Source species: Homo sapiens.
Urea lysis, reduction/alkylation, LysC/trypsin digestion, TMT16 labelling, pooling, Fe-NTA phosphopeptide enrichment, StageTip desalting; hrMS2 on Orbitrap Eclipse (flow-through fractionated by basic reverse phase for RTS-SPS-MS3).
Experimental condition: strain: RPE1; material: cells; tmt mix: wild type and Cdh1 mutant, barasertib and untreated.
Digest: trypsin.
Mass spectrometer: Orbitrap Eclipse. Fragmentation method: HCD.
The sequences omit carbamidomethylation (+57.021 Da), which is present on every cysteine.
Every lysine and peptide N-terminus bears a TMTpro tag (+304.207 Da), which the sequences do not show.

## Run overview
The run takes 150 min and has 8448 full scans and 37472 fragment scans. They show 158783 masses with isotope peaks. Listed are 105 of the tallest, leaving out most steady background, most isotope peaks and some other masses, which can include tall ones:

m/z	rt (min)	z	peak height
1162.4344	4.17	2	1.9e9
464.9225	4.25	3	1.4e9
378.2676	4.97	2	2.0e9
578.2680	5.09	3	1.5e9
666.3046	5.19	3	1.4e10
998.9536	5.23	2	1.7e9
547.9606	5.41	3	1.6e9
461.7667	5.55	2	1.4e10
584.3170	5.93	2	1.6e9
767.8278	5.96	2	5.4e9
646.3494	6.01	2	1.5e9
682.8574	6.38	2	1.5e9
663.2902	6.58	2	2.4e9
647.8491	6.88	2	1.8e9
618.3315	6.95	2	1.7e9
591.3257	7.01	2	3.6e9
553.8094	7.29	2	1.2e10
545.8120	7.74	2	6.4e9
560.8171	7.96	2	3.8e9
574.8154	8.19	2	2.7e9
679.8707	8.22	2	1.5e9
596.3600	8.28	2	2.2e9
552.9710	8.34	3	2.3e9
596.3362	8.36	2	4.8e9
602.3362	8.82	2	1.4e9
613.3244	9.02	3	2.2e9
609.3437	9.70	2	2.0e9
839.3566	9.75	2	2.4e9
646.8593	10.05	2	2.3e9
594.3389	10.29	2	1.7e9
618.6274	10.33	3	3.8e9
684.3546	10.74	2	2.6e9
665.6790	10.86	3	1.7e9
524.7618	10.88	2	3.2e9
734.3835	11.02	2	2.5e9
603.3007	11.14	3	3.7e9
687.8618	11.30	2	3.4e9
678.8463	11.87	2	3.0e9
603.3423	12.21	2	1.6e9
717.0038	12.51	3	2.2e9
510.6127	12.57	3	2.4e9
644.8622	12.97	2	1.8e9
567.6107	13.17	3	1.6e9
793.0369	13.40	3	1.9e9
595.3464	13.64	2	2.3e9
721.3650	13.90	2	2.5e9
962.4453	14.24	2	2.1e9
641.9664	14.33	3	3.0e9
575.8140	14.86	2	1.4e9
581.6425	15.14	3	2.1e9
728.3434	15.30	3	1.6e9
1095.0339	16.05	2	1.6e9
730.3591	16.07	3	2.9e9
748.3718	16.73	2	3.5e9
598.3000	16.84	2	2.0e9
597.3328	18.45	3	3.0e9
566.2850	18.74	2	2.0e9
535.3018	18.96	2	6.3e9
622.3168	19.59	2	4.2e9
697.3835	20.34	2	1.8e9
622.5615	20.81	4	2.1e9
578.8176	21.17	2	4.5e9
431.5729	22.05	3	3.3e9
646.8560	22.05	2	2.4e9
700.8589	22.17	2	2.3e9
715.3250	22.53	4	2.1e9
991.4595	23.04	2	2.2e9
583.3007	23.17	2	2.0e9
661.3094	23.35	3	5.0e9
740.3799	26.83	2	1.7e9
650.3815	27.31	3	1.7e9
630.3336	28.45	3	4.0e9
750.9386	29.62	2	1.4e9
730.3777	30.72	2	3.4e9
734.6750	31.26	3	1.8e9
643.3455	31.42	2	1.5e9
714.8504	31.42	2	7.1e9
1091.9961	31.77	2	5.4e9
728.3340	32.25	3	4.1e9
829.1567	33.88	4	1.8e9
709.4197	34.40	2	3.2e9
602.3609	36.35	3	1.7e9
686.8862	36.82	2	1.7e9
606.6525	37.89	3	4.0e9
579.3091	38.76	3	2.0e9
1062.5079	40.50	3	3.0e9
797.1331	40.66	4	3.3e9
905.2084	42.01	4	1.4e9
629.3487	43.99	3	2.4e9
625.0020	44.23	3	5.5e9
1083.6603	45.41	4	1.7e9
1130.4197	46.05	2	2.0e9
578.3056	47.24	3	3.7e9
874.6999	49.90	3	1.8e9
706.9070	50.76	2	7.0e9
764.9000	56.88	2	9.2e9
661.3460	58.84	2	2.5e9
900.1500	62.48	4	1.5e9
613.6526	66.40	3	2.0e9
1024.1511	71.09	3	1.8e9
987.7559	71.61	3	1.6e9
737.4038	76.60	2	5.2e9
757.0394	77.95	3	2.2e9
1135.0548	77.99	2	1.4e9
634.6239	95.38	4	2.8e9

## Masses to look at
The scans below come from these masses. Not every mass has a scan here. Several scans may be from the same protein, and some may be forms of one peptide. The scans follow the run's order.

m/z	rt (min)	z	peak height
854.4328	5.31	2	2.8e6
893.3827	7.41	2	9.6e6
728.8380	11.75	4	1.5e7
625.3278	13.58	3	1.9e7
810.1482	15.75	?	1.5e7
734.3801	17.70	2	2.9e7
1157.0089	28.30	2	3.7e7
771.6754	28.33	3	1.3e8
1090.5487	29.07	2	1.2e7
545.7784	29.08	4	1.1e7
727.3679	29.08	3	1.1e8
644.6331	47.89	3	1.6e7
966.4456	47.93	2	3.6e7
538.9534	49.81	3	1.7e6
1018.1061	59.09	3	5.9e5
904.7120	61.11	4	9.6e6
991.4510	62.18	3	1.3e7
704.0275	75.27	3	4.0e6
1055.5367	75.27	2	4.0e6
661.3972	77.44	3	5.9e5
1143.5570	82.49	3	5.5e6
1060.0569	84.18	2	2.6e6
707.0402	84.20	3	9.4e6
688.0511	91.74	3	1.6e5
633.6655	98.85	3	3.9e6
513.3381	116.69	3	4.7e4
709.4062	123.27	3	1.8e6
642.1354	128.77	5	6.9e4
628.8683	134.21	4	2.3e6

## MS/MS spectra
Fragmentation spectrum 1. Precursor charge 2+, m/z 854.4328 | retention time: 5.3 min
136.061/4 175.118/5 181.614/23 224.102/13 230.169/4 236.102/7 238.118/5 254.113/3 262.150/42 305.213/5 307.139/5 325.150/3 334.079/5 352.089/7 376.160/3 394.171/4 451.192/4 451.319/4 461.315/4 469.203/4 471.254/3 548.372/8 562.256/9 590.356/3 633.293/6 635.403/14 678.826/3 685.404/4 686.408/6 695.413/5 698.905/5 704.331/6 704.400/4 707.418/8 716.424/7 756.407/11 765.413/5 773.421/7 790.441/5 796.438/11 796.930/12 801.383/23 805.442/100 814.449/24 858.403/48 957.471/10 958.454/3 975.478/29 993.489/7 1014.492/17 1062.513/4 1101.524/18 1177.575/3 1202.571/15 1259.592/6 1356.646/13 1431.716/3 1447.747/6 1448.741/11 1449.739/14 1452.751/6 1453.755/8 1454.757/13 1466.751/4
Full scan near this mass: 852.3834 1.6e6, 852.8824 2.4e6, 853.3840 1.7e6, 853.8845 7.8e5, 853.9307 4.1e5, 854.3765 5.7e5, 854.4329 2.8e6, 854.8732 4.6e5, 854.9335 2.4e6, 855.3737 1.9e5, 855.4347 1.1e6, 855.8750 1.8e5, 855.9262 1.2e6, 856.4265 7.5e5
Candidate sequences:
  RENS(ph)SDSPK | 0.60
  RENSS(ph)DSPK | 0.35
These differ only in where the modification sits.
Protein: Rho GTPase-activating protein 7 (DLC1, Q96QB1)
Explained peaks for the leading candidate: 305.213: whole tag | 451.319: y1 | 461.315: b1 | 548.372: y2 | 590.356: b2 | 635.403: y3 | 704.400: b3 | 773.421: b4-H3PO4 | 805.442: parent-H3PO4^2 | 975.478: b6-H3PO4 | 1062.513: b7-H3PO4

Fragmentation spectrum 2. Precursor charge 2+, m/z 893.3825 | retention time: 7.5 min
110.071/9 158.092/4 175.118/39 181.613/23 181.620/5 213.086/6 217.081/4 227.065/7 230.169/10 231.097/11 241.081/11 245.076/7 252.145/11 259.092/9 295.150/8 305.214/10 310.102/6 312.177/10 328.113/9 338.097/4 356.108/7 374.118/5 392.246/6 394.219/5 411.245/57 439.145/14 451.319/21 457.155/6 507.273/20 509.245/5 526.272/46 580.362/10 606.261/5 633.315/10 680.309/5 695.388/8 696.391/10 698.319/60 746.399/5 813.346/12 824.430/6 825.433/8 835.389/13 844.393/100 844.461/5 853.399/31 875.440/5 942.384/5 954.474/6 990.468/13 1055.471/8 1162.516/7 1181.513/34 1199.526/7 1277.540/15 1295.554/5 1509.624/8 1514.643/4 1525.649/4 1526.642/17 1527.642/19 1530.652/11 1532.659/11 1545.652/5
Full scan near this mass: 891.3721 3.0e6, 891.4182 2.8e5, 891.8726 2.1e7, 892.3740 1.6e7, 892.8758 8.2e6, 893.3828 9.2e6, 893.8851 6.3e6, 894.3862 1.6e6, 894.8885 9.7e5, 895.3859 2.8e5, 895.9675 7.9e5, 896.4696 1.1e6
Candidate sequences:
  SDGS(ph)LEDGDDVHR | 0.99
Protein: Serine incorporator 1 (SERINC1, Q9NRX5)
Explained peaks: 110.071: imm(H) | 158.092: y1-NH3 | 175.118: y1 | 217.081: ED-CO internal | 227.065: ED-H2O internal | 245.076: ED internal | 295.150: y2-NH3 | 305.214: whole tag | 312.177: y2 | 392.246: b1 | 394.219: y3-NH3 | 411.245: y3 | 507.273: b2 | 509.245: y4-NH3 | 526.272: y4 | 633.315: b4-H3PO4 | 680.309: y6-H2O | 698.319: y6 | 746.399: b5-H3PO4 | 813.346: y7 | 875.440: b6-H3PO4 | 942.384: y8 | 990.468: b7-H3PO4 | 1055.471: y9 | 1162.516: b9-H3PO4 | 1181.513: y11-H3PO4 | 1277.540: b10-H3PO4

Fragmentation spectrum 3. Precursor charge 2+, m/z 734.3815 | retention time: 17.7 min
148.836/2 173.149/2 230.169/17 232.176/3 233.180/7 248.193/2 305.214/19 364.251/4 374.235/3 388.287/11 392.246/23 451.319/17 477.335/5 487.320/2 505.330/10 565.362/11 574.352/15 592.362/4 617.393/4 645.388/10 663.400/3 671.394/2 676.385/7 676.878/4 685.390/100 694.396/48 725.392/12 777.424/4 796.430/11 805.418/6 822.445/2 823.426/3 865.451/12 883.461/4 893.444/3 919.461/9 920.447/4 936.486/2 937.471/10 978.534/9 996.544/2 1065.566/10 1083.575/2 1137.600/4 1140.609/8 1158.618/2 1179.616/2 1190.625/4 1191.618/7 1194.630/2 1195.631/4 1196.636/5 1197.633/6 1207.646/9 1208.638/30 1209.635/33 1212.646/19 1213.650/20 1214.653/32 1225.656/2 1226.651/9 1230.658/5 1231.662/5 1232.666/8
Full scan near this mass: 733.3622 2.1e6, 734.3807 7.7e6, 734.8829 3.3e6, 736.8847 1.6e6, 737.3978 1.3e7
Candidate sequences:
  SLS(ph)ACNK | 0.99
Protein: Rho GTPase-activating protein 7 (DLC1, Q96QB1)
Explained peaks: 305.214: whole tag | 364.251: a1 | 392.246: b1 | 451.319: y1 | 477.335: a2 | 487.320: b2-H2O | 505.330: b2 | 565.362: y2 | 574.352: b3-H3PO4 | 645.388: b4-H3PO4 | 685.390: parent-H3PO4^2 | 725.392: y3 | 796.430: y4 | 805.418: b5-H3PO4 | 865.451: y5-H3PO4 | 919.461: b6-H3PO4 | 978.534: y6-H3PO4

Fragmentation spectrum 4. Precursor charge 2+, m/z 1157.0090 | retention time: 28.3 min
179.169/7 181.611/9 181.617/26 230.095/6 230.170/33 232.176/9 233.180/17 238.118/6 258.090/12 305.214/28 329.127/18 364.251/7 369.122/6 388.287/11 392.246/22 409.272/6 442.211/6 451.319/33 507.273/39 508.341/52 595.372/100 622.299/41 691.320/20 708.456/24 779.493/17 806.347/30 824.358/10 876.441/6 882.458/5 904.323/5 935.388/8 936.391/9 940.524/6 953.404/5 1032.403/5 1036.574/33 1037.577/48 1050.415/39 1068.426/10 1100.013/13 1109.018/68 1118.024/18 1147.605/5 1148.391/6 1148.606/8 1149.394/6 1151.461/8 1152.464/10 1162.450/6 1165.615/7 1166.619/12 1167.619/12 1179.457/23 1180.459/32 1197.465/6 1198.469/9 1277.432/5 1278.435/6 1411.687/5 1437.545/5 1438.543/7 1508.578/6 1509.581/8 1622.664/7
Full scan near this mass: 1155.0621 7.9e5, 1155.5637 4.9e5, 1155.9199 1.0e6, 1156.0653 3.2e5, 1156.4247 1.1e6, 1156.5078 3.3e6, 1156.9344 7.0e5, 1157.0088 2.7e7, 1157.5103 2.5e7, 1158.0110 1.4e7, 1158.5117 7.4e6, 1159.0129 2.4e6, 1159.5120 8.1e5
Candidate sequences:
  SDDS(ph)DEDEPCAISGK | 0.99
Protein: Rho GTPase-activating protein 7 (DLC1, Q96QB1)
Explained peaks: 230.095: PC-CO internal | 258.090: PC internal | 305.214: whole tag | 329.127: PCA internal | 364.251: a1 | 392.246: b1 | 442.211: PCAI internal | 451.319: y1 | 507.273: b2 | 508.341: y2 | 595.372: y3 | 622.299: b3 | 691.320: b4-H3PO4 | 708.456: y4 | 779.493: y5 | 806.347: b5-H3PO4 | 904.323: b5 | 935.388: b6-H3PO4 | 936.391: b6-H3PO4 13C | 1036.574: y7 | 1050.415: b7-H3PO4 | 1147.605: y8-H2O | 1148.391: b7 | 1149.394: b7 13C | 1165.615: y8 | 1179.457: b8-H3PO4 | 1180.459: b8-H3PO4 13C | 1277.432: b8 | 1278.435: b8 13C

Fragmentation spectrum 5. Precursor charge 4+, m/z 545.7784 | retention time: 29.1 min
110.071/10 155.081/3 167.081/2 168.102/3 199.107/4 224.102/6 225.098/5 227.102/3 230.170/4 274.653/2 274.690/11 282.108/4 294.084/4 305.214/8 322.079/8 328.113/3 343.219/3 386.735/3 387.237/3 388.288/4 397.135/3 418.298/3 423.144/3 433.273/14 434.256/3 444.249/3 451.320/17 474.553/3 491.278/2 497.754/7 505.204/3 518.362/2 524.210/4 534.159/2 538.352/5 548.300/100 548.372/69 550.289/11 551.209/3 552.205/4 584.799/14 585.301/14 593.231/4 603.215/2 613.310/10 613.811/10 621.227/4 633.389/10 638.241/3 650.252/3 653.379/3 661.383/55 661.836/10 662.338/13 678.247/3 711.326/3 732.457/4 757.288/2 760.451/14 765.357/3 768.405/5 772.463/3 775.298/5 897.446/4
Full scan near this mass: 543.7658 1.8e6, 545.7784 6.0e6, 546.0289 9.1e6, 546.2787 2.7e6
Candidate sequences:
  QDLVPGS(ph)PDDSHPK | 0.99
Protein: Rho GTPase-activating protein 7 (DLC1, Q96QB1)
Explained peaks: 110.071: imm(H) | 155.081: PG internal | 225.098: SH internal | 274.690: y2^2 | 305.214: whole tag | 322.079: PGS(ph) internal | 328.113: PDD internal | 343.219: y3^2 | 386.735: y4^2 | 433.273: b1 | 444.249: y5^2 | 451.320: y1 | 534.159: PGS(ph)PD internal | 548.300: b2 | 548.372: y2 | 550.289: y7^2 | 552.205: PDDSH internal | 584.799: y8-H3PO4^2 | 585.301: y8-H3PO4^2 13C | 613.310: y9-H3PO4^2 | 613.811: y9-H3PO4^2 13C | 633.389: a3 | 661.383: b3 | 661.836: y10-H3PO4^2 | 662.338: y10-H3PO4^2 13C | 732.457: a4 | 760.451: b4 | 772.463: y4

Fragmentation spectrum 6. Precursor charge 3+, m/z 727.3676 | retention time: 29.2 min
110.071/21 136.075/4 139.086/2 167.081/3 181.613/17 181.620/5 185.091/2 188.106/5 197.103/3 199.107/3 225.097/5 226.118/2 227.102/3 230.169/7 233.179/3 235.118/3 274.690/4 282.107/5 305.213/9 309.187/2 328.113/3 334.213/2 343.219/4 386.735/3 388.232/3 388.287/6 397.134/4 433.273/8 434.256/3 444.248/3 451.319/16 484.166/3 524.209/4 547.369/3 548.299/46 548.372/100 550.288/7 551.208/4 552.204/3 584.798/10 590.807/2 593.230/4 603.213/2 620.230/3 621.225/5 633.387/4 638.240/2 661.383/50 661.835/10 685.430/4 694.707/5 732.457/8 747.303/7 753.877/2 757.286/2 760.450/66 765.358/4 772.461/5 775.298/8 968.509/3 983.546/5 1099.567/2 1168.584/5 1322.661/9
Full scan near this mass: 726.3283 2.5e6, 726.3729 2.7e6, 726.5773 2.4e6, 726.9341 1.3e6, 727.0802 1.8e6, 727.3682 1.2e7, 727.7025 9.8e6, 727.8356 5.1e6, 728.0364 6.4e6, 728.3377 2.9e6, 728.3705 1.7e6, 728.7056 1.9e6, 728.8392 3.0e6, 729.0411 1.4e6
The same neutral mass as scan 5, in a different charge state and at about the same time. The peaks in common include that scan's y1, y2, y2^2, y3^2, y4, y4^2, y5^2 and y7^2.
Candidate sequences:
  QDLVPGS(ph)PDDSHPK | 0.99
Protein: Rho GTPase-activating protein 7 (DLC1, Q96QB1)
Explained peaks: 110.071: imm(H) | 197.103: SH-CO internal | 225.097: SH internal | 235.118: HP internal | 274.690: y2^2 | 305.213: whole tag | 328.113: PDD internal | 343.219: y3^2 | 386.735: y4^2 | 433.273: b1 | 444.248: y5^2 | 451.319: y1 | 548.299: b2 | 548.372: y2 | 550.288: y7^2 | 552.204: PDDSH internal | 584.798: y8-H3PO4^2 | 633.387: a3 | 661.383: b3 | 661.835: y10-H3PO4^2 | 685.430: y3 | 694.707: parent-H3PO4^3 | 732.457: a4 | 760.450: b4 | 772.461: y4 | 983.546: b7-H3PO4 | 1099.567: y7 | 1168.584: y8-H3PO4 | 1322.661: y10-H3PO4

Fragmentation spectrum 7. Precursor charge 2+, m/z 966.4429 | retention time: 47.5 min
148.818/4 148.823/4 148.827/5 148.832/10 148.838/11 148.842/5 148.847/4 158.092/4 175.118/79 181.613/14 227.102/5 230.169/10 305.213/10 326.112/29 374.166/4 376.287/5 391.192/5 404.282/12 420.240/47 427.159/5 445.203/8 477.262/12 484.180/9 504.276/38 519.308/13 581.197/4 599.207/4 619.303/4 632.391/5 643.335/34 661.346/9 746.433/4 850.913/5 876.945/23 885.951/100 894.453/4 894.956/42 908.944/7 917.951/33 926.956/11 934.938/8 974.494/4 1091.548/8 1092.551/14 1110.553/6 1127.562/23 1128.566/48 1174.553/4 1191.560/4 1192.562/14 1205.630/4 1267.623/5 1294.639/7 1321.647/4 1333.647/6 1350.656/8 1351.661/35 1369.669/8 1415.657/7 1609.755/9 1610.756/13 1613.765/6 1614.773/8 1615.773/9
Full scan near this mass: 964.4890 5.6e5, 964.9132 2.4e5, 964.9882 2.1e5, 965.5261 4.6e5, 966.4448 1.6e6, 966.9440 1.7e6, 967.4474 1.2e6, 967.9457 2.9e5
Candidate sequences:
  DGPS(ph)PGGTLM(ox)DLSER | 0.90
  DGPSPGGT(ph)LM(ox)DLSER | 0.05
These differ only in where the modification sits.
Protein: Rho GTPase-activating protein 7 (DLC1, Q96QB1)
Explained peaks for the leading candidate: 158.092: y1-NH3 | 175.118: y1 | 305.213: whole tag | 374.166: y3-NH3 | 391.192: y3 | 420.240: b1 | 477.262: b2 | 504.276: y4 | 619.303: y5 | 643.335: b4-H3PO4 | 1127.562: y11-CH4SO | 1191.560: y11

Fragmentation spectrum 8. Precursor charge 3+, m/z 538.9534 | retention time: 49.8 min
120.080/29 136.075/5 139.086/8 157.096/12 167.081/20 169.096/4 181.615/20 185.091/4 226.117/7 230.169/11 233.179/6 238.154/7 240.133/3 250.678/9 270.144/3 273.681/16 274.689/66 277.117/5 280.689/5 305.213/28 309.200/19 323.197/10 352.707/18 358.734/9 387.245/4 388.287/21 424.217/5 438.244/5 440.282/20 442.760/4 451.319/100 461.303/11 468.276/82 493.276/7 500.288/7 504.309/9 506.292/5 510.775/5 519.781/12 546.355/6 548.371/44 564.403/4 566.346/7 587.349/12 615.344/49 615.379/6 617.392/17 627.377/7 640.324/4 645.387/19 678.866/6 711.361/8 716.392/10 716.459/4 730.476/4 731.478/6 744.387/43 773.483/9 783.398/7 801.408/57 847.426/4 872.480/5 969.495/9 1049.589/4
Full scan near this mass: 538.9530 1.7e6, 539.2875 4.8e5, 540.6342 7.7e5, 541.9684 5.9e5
Candidate sequences:
  YFEGVS(ph)PK | 0.99
Protein: DNA-dependent protein kinase catalytic subunit (PRKDC, P78527)
Explained peaks: 120.080: imm(F) | 136.075: imm(Y) | 157.096: GV internal | 274.689: y2^2 | 277.117: FE internal | 305.213: whole tag | 309.200: y3-H3PO4^2 | 358.734: y4-H3PO4^2 | 387.245: y5-H3PO4^2 | 440.282: a1 | 451.319: y1 | 468.276: b1 | 506.292: parent-H3PO4^3 | 548.371: y2 | 587.349: a2 | 615.344: b2 | 617.392: y3-H3PO4 | 716.392: a3 | 716.459: y4-H3PO4 | 744.387: b3 | 773.483: y5-H3PO4 | 783.398: b4-H2O | 801.408: b4 | 969.495: b6-H3PO4 | 1049.589: y7-H3PO4

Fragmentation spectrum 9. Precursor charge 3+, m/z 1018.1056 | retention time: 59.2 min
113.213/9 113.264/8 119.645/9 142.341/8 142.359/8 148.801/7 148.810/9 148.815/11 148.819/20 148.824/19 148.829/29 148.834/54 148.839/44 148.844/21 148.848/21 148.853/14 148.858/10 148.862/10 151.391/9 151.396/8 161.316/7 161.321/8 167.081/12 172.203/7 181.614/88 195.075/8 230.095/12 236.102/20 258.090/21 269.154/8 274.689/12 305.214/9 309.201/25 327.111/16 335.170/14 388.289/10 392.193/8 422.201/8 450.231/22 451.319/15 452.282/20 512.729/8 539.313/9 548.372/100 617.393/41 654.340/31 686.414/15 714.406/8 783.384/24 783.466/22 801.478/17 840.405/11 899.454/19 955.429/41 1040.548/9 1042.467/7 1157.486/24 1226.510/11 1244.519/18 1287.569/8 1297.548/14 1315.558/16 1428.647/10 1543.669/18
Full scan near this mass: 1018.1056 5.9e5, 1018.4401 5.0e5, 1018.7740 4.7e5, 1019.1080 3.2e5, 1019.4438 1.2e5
Candidate sequences:
  FSDEGDSDSALDSVS(ph)PCPSS(ph)PK | 0.90
  FSDEGDSDSALDS(ph)VSPCPSS(ph)PK | 0.10
These differ only in where the modification sits.
Protein: Rho GTPase-activating protein 7 (DLC1, Q96QB1)
Explained peaks for the leading candidate: 230.095: PC-CO internal | 258.090: PC internal | 274.689: y2^2 | 305.214: whole tag | 309.201: y3-H3PO4^2 | 450.231: y5^2 | 451.319: y1 | 452.282: b1 | 539.313: b2 | 548.372: y2 | 617.393: y3-H3PO4 | 654.340: b3 | 783.384: b4 | 801.478: y5-H3PO4 | 840.405: b5 | 899.454: y5 | 955.429: b6 | 1042.467: b7 | 1157.486: b8 | 1226.510: b9-H2O | 1244.519: b9 | 1287.569: a10 | 1297.548: b10-H2O | 1315.558: b10 | 1428.647: b11 | 1543.669: b12

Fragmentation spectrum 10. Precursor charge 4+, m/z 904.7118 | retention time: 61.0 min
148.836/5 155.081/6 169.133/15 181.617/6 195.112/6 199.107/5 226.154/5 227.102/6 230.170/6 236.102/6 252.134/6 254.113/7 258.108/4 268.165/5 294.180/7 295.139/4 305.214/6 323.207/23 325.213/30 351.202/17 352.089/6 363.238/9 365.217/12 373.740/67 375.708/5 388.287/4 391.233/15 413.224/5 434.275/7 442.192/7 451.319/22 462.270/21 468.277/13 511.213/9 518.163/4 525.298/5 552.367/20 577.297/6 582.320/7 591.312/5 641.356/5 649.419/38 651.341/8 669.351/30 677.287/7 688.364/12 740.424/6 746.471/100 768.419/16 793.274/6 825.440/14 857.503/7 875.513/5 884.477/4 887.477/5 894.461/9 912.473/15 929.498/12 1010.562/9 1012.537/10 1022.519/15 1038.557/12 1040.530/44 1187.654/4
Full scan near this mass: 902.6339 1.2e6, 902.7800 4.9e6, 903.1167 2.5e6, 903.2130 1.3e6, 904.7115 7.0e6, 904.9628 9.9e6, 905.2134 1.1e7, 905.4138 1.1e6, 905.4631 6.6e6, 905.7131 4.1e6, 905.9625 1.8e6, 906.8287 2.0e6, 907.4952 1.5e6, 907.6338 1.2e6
Candidate sequences:
  YGGSVGSQPPPVAPEPGPVPSS(ph)PSQEPPTK | 0.65
  YGGSVGSQPPPVAPEPGPVPS(ph)SPSQEPPTK | 0.20
  YGGSVGSQPPPVAPEPGPVPSSPS(ph)QEPPTK | 0.05
These differ only in where the modification sits.
Protein: UBX domain-containing protein 1 (UBXN1, Q04323)
Explained peaks for the leading candidate: 155.081: PG internal | 195.112: PP internal | 199.107: PT internal | 227.102: PE internal | 252.134: PGP internal | 258.108: QE internal | 268.165: PVA internal | 294.180: PPV internal | 305.214: whole tag | 325.213: y3^2 | 351.202: PGPV internal | 352.089: PSS(ph) internal | 365.217: PPVA internal | 373.740: y4^2 | 391.233: PPPV internal | 442.192: PSQE internal | 451.319: y1 | 462.270: PPPVA internal | 468.277: b1 | 525.298: b2 | 552.367: y2 | 577.297: PEPGPV internal | 582.320: b3 | 591.312: PPVAPE internal | 641.356: a4 | 649.419: y3 | 651.341: b4-H2O | 669.351: b4 | 740.424: a5 | 746.471: y4 | 768.419: b5 | 825.440: b6 | 857.503: y5-H2O | 875.513: y5 | 884.477: a7 | 894.461: b7-H2O | 912.473: b7 | 1012.537: a8 | 1022.519: b8-H2O | 1040.530: b8 | 1187.654: y8

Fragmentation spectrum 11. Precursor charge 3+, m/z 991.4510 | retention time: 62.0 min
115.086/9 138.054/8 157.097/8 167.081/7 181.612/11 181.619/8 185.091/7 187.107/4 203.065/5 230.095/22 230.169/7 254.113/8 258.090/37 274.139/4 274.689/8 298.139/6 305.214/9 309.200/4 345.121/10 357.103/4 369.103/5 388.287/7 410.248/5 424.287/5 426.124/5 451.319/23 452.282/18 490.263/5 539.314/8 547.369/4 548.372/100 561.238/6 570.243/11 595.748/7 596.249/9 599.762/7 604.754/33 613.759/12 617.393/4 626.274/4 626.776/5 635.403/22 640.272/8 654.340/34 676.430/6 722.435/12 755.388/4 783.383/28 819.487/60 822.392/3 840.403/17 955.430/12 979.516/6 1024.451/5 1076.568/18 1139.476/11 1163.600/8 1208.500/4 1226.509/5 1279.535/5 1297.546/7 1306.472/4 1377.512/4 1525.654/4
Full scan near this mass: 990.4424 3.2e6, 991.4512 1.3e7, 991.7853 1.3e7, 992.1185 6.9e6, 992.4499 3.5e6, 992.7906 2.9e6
Relative to scan 9, the neutral mass is about 79.96 Da lighter. The peaks in common include scan 9's b2, b3, b4, b5, b6, y1, y2 and y2^2. Shifted by that mass, divided by the ion's charge: scan 9's y5 to 819.487, y5^2 to 410.248.
Candidate sequences:
  FSDEGDS(ph)DSALDSVSPCPSSPK | 0.99
Protein: Rho GTPase-activating protein 7 (DLC1, Q96QB1)
Explained peaks: 157.097: SP-CO internal | 167.081: SP-H2O internal | 185.091: SP internal | 187.107: SV internal | 203.065: SD internal | 230.095: PC-CO internal | 258.090: PC internal | 274.139: SVS internal | 274.689: y2^2 | 305.214: whole tag | 309.200: y3-H2O^2 | 345.121: SPC internal | 410.248: y5^2 | 424.287: a1 | 451.319: y1 | 452.282: b1 | 490.263: y6^2 | 539.314: b2 | 548.372: y2 | 617.393: y3-H2O | 635.403: y3 | 654.340: b3 | 722.435: y4 | 755.388: a4 | 783.383: b4 | 819.487: y5 | 822.392: b5-H2O | 840.403: b5 | 955.430: b6 | 979.516: y6 | 1024.451: b7-H3PO4 | 1076.568: y7 | 1139.476: b8-H3PO4 | 1163.600: y8 | 1208.500: y20-H2O^2 | 1226.509: b9-H3PO4 | 1297.546: b10-H3PO4 | 1306.472: b9-H2O | 1377.512: b10-H2O | 1525.654: b12-H3PO4

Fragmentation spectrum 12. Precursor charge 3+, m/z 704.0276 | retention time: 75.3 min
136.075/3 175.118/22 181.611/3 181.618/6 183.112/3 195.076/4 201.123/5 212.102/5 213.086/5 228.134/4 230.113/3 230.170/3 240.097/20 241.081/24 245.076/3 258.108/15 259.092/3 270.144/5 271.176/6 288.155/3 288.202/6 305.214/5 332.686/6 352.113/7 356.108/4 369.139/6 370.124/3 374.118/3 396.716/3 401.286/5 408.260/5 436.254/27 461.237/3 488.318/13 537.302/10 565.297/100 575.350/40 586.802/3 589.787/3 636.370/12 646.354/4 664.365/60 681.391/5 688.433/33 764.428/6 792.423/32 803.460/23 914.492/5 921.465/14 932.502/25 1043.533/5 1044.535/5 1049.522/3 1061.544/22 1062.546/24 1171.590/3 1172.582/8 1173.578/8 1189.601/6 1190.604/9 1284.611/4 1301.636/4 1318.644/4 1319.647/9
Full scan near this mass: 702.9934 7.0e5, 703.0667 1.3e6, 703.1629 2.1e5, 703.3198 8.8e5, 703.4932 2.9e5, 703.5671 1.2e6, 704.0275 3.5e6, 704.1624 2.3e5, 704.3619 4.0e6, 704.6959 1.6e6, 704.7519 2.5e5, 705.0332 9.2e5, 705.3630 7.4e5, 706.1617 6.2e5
Candidate sequences:
  MEVQEQEEDISSLIR | 0.99
Protein: DNA-dependent protein kinase catalytic subunit (PRKDC, P78527)
Explained peaks: 175.118: y1 | 183.112: IS-H2O internal | 201.123: IS internal | 228.134: VQ internal | 230.113: QE-CO internal | 240.097: QE-H2O internal | 241.081: EE-H2O internal | 245.076: ED internal | 258.108: QE internal | 259.092: EE internal | 270.144: ISS-H2O internal | 271.176: y2-NH3 | 288.155: ISS internal | 288.202: y2 | 305.214: whole tag | 356.108: EED-H2O internal | 374.118: EED internal | 401.286: y3 | 408.260: a1 | 436.254: b1 | 488.318: y4 | 537.302: a2 | 565.297: b2 | 575.350: y5 | 636.370: a3 | 646.354: b3-H2O | 664.365: b3 | 688.433: y6 | 764.428: a4 | 792.423: b4 | 803.460: y7 | 914.492: y8-H2O | 921.465: b5 | 932.502: y8 | 1043.533: y9-H2O | 1044.535: y9-H2O 13C | 1049.522: b6 | 1061.544: y9 | 1062.546: y9 13C | 1171.590: y10-H2O | 1172.582: y10-NH3 | 1173.578: y10-NH3 13C | 1189.601: y10 | 1318.644: y11

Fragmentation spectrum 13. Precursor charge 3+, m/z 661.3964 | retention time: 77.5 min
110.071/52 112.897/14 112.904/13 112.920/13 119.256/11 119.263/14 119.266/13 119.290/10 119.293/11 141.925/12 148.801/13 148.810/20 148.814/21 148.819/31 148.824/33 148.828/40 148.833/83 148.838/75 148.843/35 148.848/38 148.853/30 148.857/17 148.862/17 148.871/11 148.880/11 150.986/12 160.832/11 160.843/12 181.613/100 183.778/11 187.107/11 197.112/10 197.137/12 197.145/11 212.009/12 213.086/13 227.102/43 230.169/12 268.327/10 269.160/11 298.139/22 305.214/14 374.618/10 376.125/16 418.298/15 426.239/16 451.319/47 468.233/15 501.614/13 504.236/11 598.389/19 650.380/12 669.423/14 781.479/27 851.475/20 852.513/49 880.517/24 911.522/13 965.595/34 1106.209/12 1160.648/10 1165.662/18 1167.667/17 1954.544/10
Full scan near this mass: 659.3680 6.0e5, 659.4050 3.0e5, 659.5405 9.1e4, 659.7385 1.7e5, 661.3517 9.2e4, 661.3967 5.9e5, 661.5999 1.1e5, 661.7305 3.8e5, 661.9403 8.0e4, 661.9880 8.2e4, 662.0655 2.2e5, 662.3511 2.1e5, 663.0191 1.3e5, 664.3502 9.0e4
Candidate sequences:
  LYSLALHPNAFK | 0.99
Protein: DNA-dependent protein kinase catalytic subunit (PRKDC, P78527)
Explained peaks: 110.071: imm(H) | 305.214: whole tag | 418.298: b1 | 451.319: y1 | 598.389: y2 | 650.380: b3-H2O | 669.423: y3 | 781.479: b4 | 852.513: b5 | 880.517: y5 | 965.595: b6

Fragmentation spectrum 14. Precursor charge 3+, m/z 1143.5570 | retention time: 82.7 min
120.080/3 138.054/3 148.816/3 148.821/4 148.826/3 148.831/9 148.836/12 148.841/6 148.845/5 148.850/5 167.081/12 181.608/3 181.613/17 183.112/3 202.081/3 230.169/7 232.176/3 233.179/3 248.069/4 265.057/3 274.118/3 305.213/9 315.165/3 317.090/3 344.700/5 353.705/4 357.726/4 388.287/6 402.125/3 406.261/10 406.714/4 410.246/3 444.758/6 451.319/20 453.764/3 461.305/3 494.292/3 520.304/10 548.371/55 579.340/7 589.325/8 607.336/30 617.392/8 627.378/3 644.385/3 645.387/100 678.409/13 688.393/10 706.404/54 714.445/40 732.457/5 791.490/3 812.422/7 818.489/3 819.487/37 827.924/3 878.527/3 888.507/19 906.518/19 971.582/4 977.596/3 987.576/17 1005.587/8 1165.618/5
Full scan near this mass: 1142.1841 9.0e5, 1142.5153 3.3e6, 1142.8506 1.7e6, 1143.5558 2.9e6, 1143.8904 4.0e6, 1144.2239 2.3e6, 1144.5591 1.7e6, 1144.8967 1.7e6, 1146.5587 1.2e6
Candidate sequences:
  TNSVISVCSSSNLAGNDDSFGSLPS(ph)PK | 0.99
Protein: Rho GTPase-activating protein 7 (DLC1, Q96QB1)
Explained peaks: 120.080: imm(F) | 202.081: NS internal | 248.069: CS internal | 265.057: PS(ph) internal | 305.213: whole tag | 315.165: SNL internal | 357.726: y4-H3PO4^2 | 402.125: GNDD internal | 406.261: b1 | 406.714: y4^2 | 451.319: y1 | 520.304: b2 | 548.371: y2 | 579.340: a3 | 589.325: b3-H2O | 607.336: b3 | 617.392: y3-H3PO4 | 678.409: a4 | 688.393: b4-H2O | 706.404: b4 | 714.445: y4-H3PO4 | 791.490: a5 | 812.422: y4 | 819.487: b5 | 878.527: a6 | 888.507: b6-H2O | 906.518: b6 | 971.582: y7-H3PO4 | 977.596: a7 | 987.576: b7-H2O | 1005.587: b7 | 1165.618: b8

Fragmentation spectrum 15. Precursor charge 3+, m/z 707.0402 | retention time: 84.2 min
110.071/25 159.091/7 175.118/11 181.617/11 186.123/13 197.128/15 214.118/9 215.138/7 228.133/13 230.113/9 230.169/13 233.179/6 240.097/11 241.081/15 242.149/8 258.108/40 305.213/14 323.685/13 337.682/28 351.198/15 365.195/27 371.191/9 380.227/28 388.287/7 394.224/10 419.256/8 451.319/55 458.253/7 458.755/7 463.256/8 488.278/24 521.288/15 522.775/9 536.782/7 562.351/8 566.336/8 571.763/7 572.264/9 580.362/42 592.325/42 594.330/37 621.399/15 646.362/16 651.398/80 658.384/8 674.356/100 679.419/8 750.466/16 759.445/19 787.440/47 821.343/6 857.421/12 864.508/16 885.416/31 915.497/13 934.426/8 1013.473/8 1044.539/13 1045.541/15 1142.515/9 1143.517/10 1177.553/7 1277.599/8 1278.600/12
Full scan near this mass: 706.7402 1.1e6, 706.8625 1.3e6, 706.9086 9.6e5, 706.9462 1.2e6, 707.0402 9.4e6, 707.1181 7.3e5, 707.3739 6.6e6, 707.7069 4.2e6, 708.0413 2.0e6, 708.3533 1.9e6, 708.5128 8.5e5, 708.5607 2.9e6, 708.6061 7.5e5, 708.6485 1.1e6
Candidate sequences:
  GGS(ph)WIQEINVAEK | 0.99
Protein: DNA-dependent protein kinase catalytic subunit (PRKDC, P78527)
Explained peaks: 159.091: imm(W) | 186.123: NV-CO internal | 214.118: NV internal | 228.133: IN internal | 230.113: QE-CO internal | 240.097: QE-H2O internal | 242.149: IQ internal | 258.108: QE internal | 305.213: whole tag | 371.191: IQE internal | 419.256: b2 | 451.319: y1 | 488.278: b3-H3PO4 | 562.351: y2-H2O | 580.362: y2 | 651.398: y3 | 674.356: b4-H3PO4 | 750.466: y4 | 787.440: b5-H3PO4 | 857.421: a5 | 864.508: y5 | 885.416: b5 | 915.497: b6-H3PO4 | 1013.473: b6 | 1044.539: b7-H3PO4 | 1045.541: b7-H3PO4 13C | 1142.515: b7 | 1143.517: b7 13C

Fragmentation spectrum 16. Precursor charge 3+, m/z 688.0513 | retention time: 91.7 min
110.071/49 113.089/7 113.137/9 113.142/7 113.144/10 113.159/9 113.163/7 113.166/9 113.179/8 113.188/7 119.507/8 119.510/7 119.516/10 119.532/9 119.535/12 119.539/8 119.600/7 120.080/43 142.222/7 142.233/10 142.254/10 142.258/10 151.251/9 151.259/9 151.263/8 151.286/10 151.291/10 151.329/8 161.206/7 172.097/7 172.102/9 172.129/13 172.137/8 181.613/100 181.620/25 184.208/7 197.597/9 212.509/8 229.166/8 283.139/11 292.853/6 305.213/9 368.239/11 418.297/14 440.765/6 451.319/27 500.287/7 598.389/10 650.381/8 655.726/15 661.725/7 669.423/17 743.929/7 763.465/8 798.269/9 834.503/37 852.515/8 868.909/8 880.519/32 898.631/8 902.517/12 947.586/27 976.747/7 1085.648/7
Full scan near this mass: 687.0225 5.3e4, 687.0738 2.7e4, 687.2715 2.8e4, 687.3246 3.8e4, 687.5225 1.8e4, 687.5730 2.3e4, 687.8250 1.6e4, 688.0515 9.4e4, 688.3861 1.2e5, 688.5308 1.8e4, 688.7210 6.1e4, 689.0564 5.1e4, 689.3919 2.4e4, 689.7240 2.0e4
Compared with scan 13, the neutral mass is about 79.96 Da heavier. Recurring here: that scan's b1, y1, y2, y3 and y5.
Candidate sequences:
  LYS(ph)LALHPNAFK | 0.98
Protein: DNA-dependent protein kinase catalytic subunit (PRKDC, P78527)
Explained peaks: 110.071: imm(H) | 120.080: imm(F) | 283.139: PNA internal | 305.213: whole tag | 418.297: b1 | 440.765: y5^2 | 451.319: y1 | 598.389: y2 | 650.381: b3-H3PO4 | 669.423: y3 | 763.465: b4-H3PO4 | 834.503: b5-H3PO4 | 880.519: y5 | 947.586: b6-H3PO4

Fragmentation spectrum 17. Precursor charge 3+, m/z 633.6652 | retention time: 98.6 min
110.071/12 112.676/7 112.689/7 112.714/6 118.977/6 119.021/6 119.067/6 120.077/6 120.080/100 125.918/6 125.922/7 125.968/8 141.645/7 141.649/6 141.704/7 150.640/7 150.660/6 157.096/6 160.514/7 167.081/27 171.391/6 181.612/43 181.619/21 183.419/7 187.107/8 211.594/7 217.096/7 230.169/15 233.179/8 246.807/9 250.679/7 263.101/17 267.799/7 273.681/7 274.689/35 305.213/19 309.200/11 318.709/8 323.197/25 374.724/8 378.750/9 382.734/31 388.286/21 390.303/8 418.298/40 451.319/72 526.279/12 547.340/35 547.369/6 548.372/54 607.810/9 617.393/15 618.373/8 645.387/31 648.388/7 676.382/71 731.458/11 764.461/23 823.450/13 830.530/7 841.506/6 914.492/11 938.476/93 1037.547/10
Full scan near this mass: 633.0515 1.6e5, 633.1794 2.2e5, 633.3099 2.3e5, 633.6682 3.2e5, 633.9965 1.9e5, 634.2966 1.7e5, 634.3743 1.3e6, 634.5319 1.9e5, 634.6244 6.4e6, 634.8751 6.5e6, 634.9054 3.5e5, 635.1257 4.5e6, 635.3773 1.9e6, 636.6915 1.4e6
Candidate sequences:
  LEEFDVFS(ph)PK | 0.99
Protein: Rho GTPase-activating protein 7 (DLC1, Q96QB1)
Explained peaks: 120.080: imm(F) | 263.101: FD internal | 274.689: y2^2 | 305.213: whole tag | 309.200: y3-H3PO4^2 | 382.734: y4-H3PO4^2 | 390.303: a1 | 418.298: b1 | 451.319: y1 | 547.340: b2 | 548.372: y2 | 617.393: y3-H3PO4 | 648.388: a3 | 676.382: b3 | 764.461: y4-H3PO4 | 823.450: b4 | 938.476: b5 | 1037.547: b6

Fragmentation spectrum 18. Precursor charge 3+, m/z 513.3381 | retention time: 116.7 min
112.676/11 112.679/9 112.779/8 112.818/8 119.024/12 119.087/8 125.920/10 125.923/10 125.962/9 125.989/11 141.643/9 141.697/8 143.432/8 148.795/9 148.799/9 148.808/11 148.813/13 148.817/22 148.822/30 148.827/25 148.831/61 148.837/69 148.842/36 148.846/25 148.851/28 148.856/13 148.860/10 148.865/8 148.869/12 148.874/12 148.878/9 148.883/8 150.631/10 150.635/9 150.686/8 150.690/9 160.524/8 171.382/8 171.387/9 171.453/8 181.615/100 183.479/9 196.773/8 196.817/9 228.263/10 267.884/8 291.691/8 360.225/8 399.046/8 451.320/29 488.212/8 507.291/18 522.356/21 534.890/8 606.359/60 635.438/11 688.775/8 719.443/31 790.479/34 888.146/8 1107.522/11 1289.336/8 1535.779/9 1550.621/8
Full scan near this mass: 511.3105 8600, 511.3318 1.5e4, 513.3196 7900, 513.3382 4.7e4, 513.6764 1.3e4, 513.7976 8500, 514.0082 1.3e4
Candidate sequences:
  MAVLALLAK | 0.99
Protein: DNA-dependent protein kinase catalytic subunit (PRKDC, P78527)
Explained peaks: 451.320: y1 | 507.291: b2 | 522.356: y2 | 606.359: b3 | 635.438: y3 | 719.443: b4 | 790.479: b5

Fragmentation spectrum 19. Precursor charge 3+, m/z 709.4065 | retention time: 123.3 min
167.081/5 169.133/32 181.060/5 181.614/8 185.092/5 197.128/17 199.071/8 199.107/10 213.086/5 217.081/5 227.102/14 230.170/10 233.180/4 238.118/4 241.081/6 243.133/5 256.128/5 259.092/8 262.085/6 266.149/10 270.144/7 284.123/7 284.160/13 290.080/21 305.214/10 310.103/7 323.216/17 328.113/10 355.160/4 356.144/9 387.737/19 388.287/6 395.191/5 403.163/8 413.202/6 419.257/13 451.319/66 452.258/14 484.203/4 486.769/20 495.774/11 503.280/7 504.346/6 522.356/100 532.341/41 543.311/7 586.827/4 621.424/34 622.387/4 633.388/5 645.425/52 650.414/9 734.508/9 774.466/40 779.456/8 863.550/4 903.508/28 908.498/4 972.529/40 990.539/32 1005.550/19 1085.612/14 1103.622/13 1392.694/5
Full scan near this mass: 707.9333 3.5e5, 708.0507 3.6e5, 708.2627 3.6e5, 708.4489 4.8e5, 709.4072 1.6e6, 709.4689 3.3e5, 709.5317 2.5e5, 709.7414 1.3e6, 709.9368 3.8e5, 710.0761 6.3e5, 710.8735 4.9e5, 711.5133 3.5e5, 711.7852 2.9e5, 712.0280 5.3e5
Candidate sequences:
  NILEESLCELVAK | 0.99
Protein: DNA-dependent protein kinase catalytic subunit (PRKDC, P78527)
Explained peaks: 199.071: ES-H2O internal | 217.081: ES internal | 241.081: EE-H2O internal | 243.133: LE internal | 259.092: EE internal | 262.085: CE-CO internal | 290.080: CE internal | 305.214: whole tag | 403.163: LCE internal | 419.257: b1 | 451.319: y1 | 504.346: a2 | 522.356: y2 | 532.341: b2 | 621.424: y3 | 645.425: b3 | 734.508: y4 | 774.466: b4 | 863.550: y5 | 903.508: b5 | 972.529: b6-H2O | 990.539: b6 | 1085.612: b7-H2O | 1103.622: b7 | 1392.694: b9

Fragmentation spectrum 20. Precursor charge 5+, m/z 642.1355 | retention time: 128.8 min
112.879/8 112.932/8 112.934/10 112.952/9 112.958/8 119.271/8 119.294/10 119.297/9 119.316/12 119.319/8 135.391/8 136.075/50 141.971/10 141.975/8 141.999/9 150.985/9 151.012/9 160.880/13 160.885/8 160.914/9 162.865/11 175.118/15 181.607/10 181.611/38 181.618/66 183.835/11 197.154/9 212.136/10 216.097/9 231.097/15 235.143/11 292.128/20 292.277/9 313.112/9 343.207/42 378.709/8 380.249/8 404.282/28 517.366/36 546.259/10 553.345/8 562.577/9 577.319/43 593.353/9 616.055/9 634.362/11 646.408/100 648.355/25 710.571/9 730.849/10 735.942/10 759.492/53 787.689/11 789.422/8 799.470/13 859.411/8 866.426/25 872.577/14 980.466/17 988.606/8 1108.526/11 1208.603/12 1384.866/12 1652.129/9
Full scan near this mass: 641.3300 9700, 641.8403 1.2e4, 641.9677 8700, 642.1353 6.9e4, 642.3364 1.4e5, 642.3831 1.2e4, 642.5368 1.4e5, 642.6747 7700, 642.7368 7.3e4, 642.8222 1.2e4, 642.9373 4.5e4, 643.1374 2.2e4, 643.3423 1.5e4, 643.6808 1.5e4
Candidate sequences:
  VIEILDSQTEIYQYVQNSMAPHPAR | 0.99
Protein: Rho GTPase-activating protein 7 (DLC1, Q96QB1)
Explained peaks: 136.075: imm(Y) | 175.118: y1 | 216.097: SQ internal | 231.097: TE internal | 292.128: YQ internal | 343.207: y3 | 404.282: b1 | 517.366: b2 | 546.259: y10-NH3^2 | 577.319: y5 | 646.408: b3 | 648.355: y6 | 759.492: b4 | 866.426: y8 | 872.577: b5 | 980.466: y9 | 1108.526: y10

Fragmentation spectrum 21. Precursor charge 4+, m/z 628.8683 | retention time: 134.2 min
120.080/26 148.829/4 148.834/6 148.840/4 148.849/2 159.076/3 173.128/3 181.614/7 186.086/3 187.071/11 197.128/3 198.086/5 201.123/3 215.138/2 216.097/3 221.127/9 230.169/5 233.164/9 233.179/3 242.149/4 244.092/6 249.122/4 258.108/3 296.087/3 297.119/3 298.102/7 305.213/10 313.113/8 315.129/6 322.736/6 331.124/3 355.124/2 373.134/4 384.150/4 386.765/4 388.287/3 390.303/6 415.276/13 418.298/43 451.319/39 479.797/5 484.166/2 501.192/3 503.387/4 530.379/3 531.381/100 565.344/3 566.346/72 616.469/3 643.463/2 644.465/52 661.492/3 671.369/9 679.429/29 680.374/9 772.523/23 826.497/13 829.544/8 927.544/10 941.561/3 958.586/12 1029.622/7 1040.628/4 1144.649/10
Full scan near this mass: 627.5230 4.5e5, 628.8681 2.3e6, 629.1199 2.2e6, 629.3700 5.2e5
Candidate sequences:
  LLLQGEADQSLLTFIDK | 0.99
Protein: DNA-dependent protein kinase catalytic subunit (PRKDC, P78527)
Explained peaks: 120.080: imm(F) | 159.076: GE-CO internal | 173.128: SL-CO internal | 186.086: QG internal | 187.071: GE internal | 197.128: LT-H2O internal | 198.086: QS-H2O internal | 201.123: SL internal | 215.138: LT internal | 216.097: QS internal | 221.127: TF-CO internal | 242.149: LQ internal | 244.092: DQ internal | 249.122: TF internal | 258.108: GEA internal | 297.119: QGE-H2O internal | 305.213: whole tag | 313.113: DQS-H2O internal | 315.129: QGE internal | 331.124: DQS internal | 373.134: GEAD internal | 390.303: a1 | 418.298: b1 | 451.319: y1 | 503.387: a2 | 531.381: b2 | 566.346: y2 | 616.469: a3 | 644.465: b3 | 679.429: y3 | 772.523: b4 | 826.497: y4 | 829.544: b5 | 927.544: y5 | 941.561: b6-NH3 | 958.586: b6 | 1029.622: b7 | 1040.628: y6 | 1144.649: b8

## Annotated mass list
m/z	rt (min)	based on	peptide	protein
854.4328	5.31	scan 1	RENS(ph)SDSPK (site uncertain)	DLC1
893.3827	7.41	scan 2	SDGS(ph)LEDGDDVHR	SERINC1
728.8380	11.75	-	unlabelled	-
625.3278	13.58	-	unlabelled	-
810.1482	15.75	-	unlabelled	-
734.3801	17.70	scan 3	SLS(ph)ACNK	DLC1
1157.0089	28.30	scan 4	SDDS(ph)DEDEPCAISGK	DLC1
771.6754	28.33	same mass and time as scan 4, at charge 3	SDDS(ph)DEDEPCAISGK	DLC1
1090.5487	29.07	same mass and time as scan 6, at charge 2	QDLVPGS(ph)PDDSHPK	DLC1
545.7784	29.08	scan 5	QDLVPGS(ph)PDDSHPK	DLC1
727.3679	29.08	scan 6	QDLVPGS(ph)PDDSHPK	DLC1
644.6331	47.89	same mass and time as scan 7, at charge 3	DGPS(ph)PGGTLM(ox)DLSER (site uncertain)	DLC1
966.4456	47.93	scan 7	DGPS(ph)PGGTLM(ox)DLSER (site uncertain)	DLC1
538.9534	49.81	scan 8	YFEGVS(ph)PK	PRKDC
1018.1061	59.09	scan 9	FSDEGDSDSALDSVS(ph)PCPSS(ph)PK (site uncertain)	DLC1
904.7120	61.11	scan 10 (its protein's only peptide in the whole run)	YGGSVGSQPPPVAPEPGPVPSS(ph)PSQEPPTK (site uncertain)	UBXN1 (rests on one peptide)
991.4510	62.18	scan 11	FSDEGDS(ph)DSALDSVSPCPSSPK	DLC1
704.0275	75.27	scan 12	MEVQEQEEDISSLIR	PRKDC
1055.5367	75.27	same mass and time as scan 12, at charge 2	MEVQEQEEDISSLIR	PRKDC
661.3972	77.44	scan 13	LYSLALHPNAFK	PRKDC
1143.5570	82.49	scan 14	TNSVISVCSSSNLAGNDDSFGSLPS(ph)PK	DLC1
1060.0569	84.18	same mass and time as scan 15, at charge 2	GGS(ph)WIQEINVAEK	PRKDC
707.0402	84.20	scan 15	GGS(ph)WIQEINVAEK	PRKDC
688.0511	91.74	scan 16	LYS(ph)LALHPNAFK	PRKDC
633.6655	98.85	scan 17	LEEFDVFS(ph)PK	DLC1
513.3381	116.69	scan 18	MAVLALLAK	PRKDC
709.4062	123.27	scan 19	NILEESLCELVAK	PRKDC
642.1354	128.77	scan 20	VIEILDSQTEIYQYVQNSMAPHPAR	DLC1
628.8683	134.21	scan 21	LLLQGEADQSLLTFIDK	PRKDC

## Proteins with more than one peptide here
- Scans 1, 3, 4, 5, 6, 7, 9, 11, 14, 17 and 20: 9 peptides of Rho GTPase-activating protein 7 (DLC1, Q96QB1). These scans cover residues 523-537, 550-588, 618-644, 764-770, 853-861, 927-948 and 1401-1425 of its 1528 residues.
- Scans 8, 12, 13, 15, 16, 18, 19 and 21: 7 peptides of DNA-dependent protein kinase catalytic subunit (PRKDC, P78527). These scans cover residues 682-689, 1063-1074, 1643-1651, 2335-2347, 3051-3067, 3218-3232 and 4024-4036 of its 4128 residues.